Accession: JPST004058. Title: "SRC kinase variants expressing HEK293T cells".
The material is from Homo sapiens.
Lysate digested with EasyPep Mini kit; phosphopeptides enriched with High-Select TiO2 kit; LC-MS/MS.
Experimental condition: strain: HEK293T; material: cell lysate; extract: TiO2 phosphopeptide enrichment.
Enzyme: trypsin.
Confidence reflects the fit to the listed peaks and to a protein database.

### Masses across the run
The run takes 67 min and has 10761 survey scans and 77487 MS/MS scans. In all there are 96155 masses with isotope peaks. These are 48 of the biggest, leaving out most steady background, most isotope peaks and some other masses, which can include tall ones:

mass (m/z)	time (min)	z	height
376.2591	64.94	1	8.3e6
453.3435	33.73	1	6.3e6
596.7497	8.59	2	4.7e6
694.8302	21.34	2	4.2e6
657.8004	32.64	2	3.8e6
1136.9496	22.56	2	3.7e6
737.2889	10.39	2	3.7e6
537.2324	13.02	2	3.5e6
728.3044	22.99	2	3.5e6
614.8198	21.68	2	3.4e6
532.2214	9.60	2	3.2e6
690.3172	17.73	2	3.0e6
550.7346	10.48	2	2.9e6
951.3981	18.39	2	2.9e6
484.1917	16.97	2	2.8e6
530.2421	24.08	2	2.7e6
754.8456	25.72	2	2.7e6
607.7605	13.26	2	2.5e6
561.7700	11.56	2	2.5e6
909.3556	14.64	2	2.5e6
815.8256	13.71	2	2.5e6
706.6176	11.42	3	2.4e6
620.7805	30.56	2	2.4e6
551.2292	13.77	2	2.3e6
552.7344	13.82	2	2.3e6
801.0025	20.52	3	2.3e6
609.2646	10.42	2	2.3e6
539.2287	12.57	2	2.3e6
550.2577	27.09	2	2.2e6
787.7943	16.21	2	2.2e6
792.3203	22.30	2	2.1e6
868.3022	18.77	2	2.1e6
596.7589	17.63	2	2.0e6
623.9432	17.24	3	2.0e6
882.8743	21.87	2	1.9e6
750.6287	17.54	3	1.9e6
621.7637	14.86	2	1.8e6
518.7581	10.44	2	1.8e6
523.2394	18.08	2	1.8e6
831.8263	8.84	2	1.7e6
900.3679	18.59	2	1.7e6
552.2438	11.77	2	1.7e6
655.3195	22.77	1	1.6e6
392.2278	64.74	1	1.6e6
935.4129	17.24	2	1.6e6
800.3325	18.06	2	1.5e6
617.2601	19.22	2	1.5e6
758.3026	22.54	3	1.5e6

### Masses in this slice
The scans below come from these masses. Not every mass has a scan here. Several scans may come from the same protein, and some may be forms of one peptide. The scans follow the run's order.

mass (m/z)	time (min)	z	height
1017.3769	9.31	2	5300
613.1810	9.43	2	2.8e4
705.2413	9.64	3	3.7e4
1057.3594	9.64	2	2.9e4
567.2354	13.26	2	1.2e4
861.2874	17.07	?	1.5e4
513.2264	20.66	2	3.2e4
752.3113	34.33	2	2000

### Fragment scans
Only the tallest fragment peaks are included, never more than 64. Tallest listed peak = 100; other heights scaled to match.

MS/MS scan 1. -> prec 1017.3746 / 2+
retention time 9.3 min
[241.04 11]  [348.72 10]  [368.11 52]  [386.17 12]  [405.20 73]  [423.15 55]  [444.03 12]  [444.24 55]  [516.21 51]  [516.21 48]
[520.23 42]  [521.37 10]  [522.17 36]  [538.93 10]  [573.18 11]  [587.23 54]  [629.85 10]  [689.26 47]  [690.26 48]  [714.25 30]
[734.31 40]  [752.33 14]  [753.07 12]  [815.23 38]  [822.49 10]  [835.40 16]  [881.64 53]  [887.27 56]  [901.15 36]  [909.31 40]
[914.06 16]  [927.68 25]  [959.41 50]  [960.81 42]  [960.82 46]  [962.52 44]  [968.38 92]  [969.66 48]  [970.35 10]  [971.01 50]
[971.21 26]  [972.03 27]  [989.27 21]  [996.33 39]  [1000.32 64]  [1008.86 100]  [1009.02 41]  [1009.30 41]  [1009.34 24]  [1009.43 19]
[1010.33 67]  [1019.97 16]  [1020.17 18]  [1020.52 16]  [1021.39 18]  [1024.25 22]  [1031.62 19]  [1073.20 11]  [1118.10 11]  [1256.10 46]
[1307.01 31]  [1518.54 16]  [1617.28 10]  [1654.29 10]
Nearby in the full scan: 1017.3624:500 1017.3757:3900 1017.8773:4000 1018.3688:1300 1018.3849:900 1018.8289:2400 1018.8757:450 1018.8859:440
Putative IDs:
  DREDSPERC[+57.0215]SDS[+79.9663]DEEK (doubtful, 30%)
  DREDS[+79.9663]PERC[+57.0215]SDSDEEK (doubtful, 15%)
  DREDSPERC[+57.0215]S[+79.9663]DSDEEK (doubtful, 15%)
  none of these (tentative, 40%)
The peaks do not settle the modification site.
Ions assigned for the first candidate: y(3)+ (405.20), b(4)+ (516.21), y(4)+ (520.23), precursor-H3PO4++ (968.38), precursor-NH3++ (1008.86), y(12)+ (1518.54)

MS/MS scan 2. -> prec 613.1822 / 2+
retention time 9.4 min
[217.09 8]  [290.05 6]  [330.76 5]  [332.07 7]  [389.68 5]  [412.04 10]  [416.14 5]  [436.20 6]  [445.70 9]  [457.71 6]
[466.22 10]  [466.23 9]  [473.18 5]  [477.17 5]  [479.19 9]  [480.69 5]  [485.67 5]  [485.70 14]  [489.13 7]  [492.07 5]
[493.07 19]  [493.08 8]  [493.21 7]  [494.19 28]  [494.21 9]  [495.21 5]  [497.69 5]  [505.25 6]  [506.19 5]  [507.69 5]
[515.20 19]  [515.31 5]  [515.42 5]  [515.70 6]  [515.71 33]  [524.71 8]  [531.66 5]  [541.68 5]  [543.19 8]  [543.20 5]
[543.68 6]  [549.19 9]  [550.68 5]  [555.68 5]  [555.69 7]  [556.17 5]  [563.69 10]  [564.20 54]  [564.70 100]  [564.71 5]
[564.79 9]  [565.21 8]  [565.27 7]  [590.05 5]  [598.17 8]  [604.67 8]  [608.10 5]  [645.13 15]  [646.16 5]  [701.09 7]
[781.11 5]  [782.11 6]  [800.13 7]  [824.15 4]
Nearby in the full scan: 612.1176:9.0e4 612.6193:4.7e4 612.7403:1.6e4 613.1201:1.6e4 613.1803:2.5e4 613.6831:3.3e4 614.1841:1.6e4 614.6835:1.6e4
Putative IDs: unidentified

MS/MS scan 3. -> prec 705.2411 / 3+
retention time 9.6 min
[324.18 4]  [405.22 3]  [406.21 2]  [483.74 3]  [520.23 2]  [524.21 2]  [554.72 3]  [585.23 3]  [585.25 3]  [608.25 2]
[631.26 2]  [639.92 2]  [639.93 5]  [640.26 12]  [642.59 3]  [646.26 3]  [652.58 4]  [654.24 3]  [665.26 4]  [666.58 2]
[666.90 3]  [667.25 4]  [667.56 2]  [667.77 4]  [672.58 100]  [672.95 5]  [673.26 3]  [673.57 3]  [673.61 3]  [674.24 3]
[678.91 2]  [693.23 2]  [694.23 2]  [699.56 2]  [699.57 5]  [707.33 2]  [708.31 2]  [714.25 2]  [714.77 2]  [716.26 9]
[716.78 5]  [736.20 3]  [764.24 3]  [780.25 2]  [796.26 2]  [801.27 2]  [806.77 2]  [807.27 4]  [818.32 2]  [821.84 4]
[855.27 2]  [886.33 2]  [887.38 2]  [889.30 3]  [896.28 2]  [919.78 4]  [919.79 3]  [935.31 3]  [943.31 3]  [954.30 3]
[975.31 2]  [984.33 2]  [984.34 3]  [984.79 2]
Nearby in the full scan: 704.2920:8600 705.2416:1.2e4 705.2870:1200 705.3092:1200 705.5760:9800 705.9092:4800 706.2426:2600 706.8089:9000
Putative IDs:
  DREDS[+79.9663]PERC[+57.0215]SDS[+79.9663]DEEK (fairly confident, 90%)
  DREDS[+79.9663]PERC[+57.0215]S[+79.9663]DSDEEK (doubtful, 5%)
The peaks do not settle the modification site.
Ions assigned for the first candidate: y(4)+ (520.23), b(5)-H3PO4+ (585.23), b(11)-H3PO4++ (665.26), y(15)+++ (666.90), precursor-H3PO4+++ (672.58), precursor-NH3+++ (699.56), b(11)++ (714.25), y(11)++ (716.26), b(6)+ (780.25), b(13)++ (855.27), y(7)+ (889.30), b(14)++ (919.78), b(15)-H3PO4++ (935.31), b(15)-H2O++ (975.31)

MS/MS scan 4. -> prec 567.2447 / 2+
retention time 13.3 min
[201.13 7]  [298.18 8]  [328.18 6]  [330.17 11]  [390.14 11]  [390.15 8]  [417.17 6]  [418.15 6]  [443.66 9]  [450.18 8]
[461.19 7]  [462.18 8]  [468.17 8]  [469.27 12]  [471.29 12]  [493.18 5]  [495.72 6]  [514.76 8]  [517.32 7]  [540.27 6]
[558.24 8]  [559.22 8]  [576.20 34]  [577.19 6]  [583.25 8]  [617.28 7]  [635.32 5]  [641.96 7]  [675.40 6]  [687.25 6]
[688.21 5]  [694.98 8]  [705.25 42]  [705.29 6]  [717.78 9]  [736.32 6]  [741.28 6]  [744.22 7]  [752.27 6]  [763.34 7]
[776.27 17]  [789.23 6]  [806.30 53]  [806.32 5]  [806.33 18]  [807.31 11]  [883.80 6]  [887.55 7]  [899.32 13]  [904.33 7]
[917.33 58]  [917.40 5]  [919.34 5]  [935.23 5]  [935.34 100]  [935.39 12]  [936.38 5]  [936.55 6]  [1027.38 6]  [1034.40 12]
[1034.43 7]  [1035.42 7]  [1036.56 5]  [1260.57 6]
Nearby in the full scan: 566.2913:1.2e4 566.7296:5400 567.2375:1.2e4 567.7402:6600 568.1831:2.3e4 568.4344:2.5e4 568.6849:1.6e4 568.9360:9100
Putative IDs:
  VVETEDAY[+79.9663]K (confident, 99%)
Ions assigned: b(3)+ (328.18), int. VET (330.17), y(2)+ (390.14), y(7)++ (468.17), b(5)-H2O+ (540.27), precursor-H2O++ (558.24), y(4)+ (576.20), y(5)-H2O+ (687.25), y(5)+ (705.25), y(6)+ (806.30), y(7)-H2O+ (917.33), y(7)+ (935.34), y(8)+ (1034.40)

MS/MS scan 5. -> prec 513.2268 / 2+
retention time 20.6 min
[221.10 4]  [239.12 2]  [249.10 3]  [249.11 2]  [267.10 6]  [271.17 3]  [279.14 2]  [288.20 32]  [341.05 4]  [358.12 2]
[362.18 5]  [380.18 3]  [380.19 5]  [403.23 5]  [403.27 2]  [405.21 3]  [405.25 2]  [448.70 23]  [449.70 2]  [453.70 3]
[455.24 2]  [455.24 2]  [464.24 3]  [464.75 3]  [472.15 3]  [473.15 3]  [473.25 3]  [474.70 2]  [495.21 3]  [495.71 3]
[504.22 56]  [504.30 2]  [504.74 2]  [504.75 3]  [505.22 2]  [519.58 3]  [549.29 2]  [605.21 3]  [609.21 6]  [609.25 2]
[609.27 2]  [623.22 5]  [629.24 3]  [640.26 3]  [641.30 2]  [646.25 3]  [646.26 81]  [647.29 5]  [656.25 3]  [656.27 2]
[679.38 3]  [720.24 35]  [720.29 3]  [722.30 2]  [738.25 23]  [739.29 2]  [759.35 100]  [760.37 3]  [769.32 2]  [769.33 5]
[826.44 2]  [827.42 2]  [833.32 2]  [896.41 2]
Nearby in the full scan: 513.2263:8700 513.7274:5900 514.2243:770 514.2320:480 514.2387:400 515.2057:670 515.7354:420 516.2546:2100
Putative IDs:
  EHIY[+79.9663]DLR (confident, 99%)
Ions assigned: a(2)+ (239.12), b(2)-H2O+ (249.10), b(2)+ (267.10), y(2)-NH3+ (271.17), y(2)+ (288.20), b(3)-H2O+ (362.18), y(5)++ (380.18), b(3)+ (380.19), y(3)+ (403.23), y(6)++ (448.70), precursor-H3PO4++ (464.24), int. IY[+79.9663]D (472.15), precursor-H2O++ (504.22), b(4)-H2O+ (605.21), int. HIY[+79.9663]D (609.21), b(4)+ (623.22), y(4)-NH3+ (629.24), y(4)+ (646.26), b(5)-H2O+ (720.24), b(5)+ (738.25), y(5)+ (759.35), b(6)-H2O+ (833.32), y(6)+ (896.41)

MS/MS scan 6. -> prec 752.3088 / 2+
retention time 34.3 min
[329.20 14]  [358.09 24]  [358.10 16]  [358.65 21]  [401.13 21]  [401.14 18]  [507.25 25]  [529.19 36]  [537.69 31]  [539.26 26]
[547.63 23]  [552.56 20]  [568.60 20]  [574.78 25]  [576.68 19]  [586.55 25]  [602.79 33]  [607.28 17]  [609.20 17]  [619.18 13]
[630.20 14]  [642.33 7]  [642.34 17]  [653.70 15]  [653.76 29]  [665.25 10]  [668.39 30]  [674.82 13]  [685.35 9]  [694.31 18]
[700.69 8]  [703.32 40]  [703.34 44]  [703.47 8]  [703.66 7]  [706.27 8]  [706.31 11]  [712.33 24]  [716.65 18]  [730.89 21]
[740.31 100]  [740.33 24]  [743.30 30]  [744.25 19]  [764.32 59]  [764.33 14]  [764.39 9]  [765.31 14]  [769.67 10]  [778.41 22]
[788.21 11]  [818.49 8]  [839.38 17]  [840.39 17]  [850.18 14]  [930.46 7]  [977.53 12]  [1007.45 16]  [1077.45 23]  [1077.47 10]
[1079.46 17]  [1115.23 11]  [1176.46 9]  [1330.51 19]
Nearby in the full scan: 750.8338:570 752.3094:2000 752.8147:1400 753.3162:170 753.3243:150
Putative IDs:
  GY[+79.9663]GAVHVPFS[+79.9663]PGR (fairly confident, 90%)
Ions assigned: y(3)+ (329.20), b(3)+ (358.09), y(6)-H3PO4+ (642.33), b(6)+ (665.25), y(12)-H3PO4++ (674.82), precursor-H3PO4++ (703.32), y(6)+ (740.31), precursor-H2O++ (743.30), b(7)+ (764.32), y(7)+ (839.38), y(9)-H3PO4+ (977.53), b(10)-H3PO4+ (1077.45)

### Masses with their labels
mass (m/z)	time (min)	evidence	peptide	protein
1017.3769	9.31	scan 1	DREDSPERC[+57.0215]SDS[+79.9663]DEEK (only a guess)	CLINT1, if the peptide is right
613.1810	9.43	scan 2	unknown	-
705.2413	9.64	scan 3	DREDS[+79.9663]PERC[+57.0215]SDS[+79.9663]DEEK (site uncertain)	CLINT1
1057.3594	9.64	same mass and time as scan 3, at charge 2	DREDS[+79.9663]PERC[+57.0215]SDS[+79.9663]DEEK (site uncertain)	CLINT1
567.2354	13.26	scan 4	VVETEDAY[+79.9663]K	RAB35
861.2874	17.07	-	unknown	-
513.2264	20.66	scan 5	EHIY[+79.9663]DLR	CLINT1
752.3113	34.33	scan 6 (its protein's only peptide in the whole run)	GY[+79.9663]GAVHVPFS[+79.9663]PGR	B9D1 (rests on one peptide)

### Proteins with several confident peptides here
- Scans 3 and 5: 2 peptides of Clathrin interactor 1 (CLINT1, Q14677). These scans cover residues 103-109 and 223-238 of its 625 residues. Scan 1 may belong here too.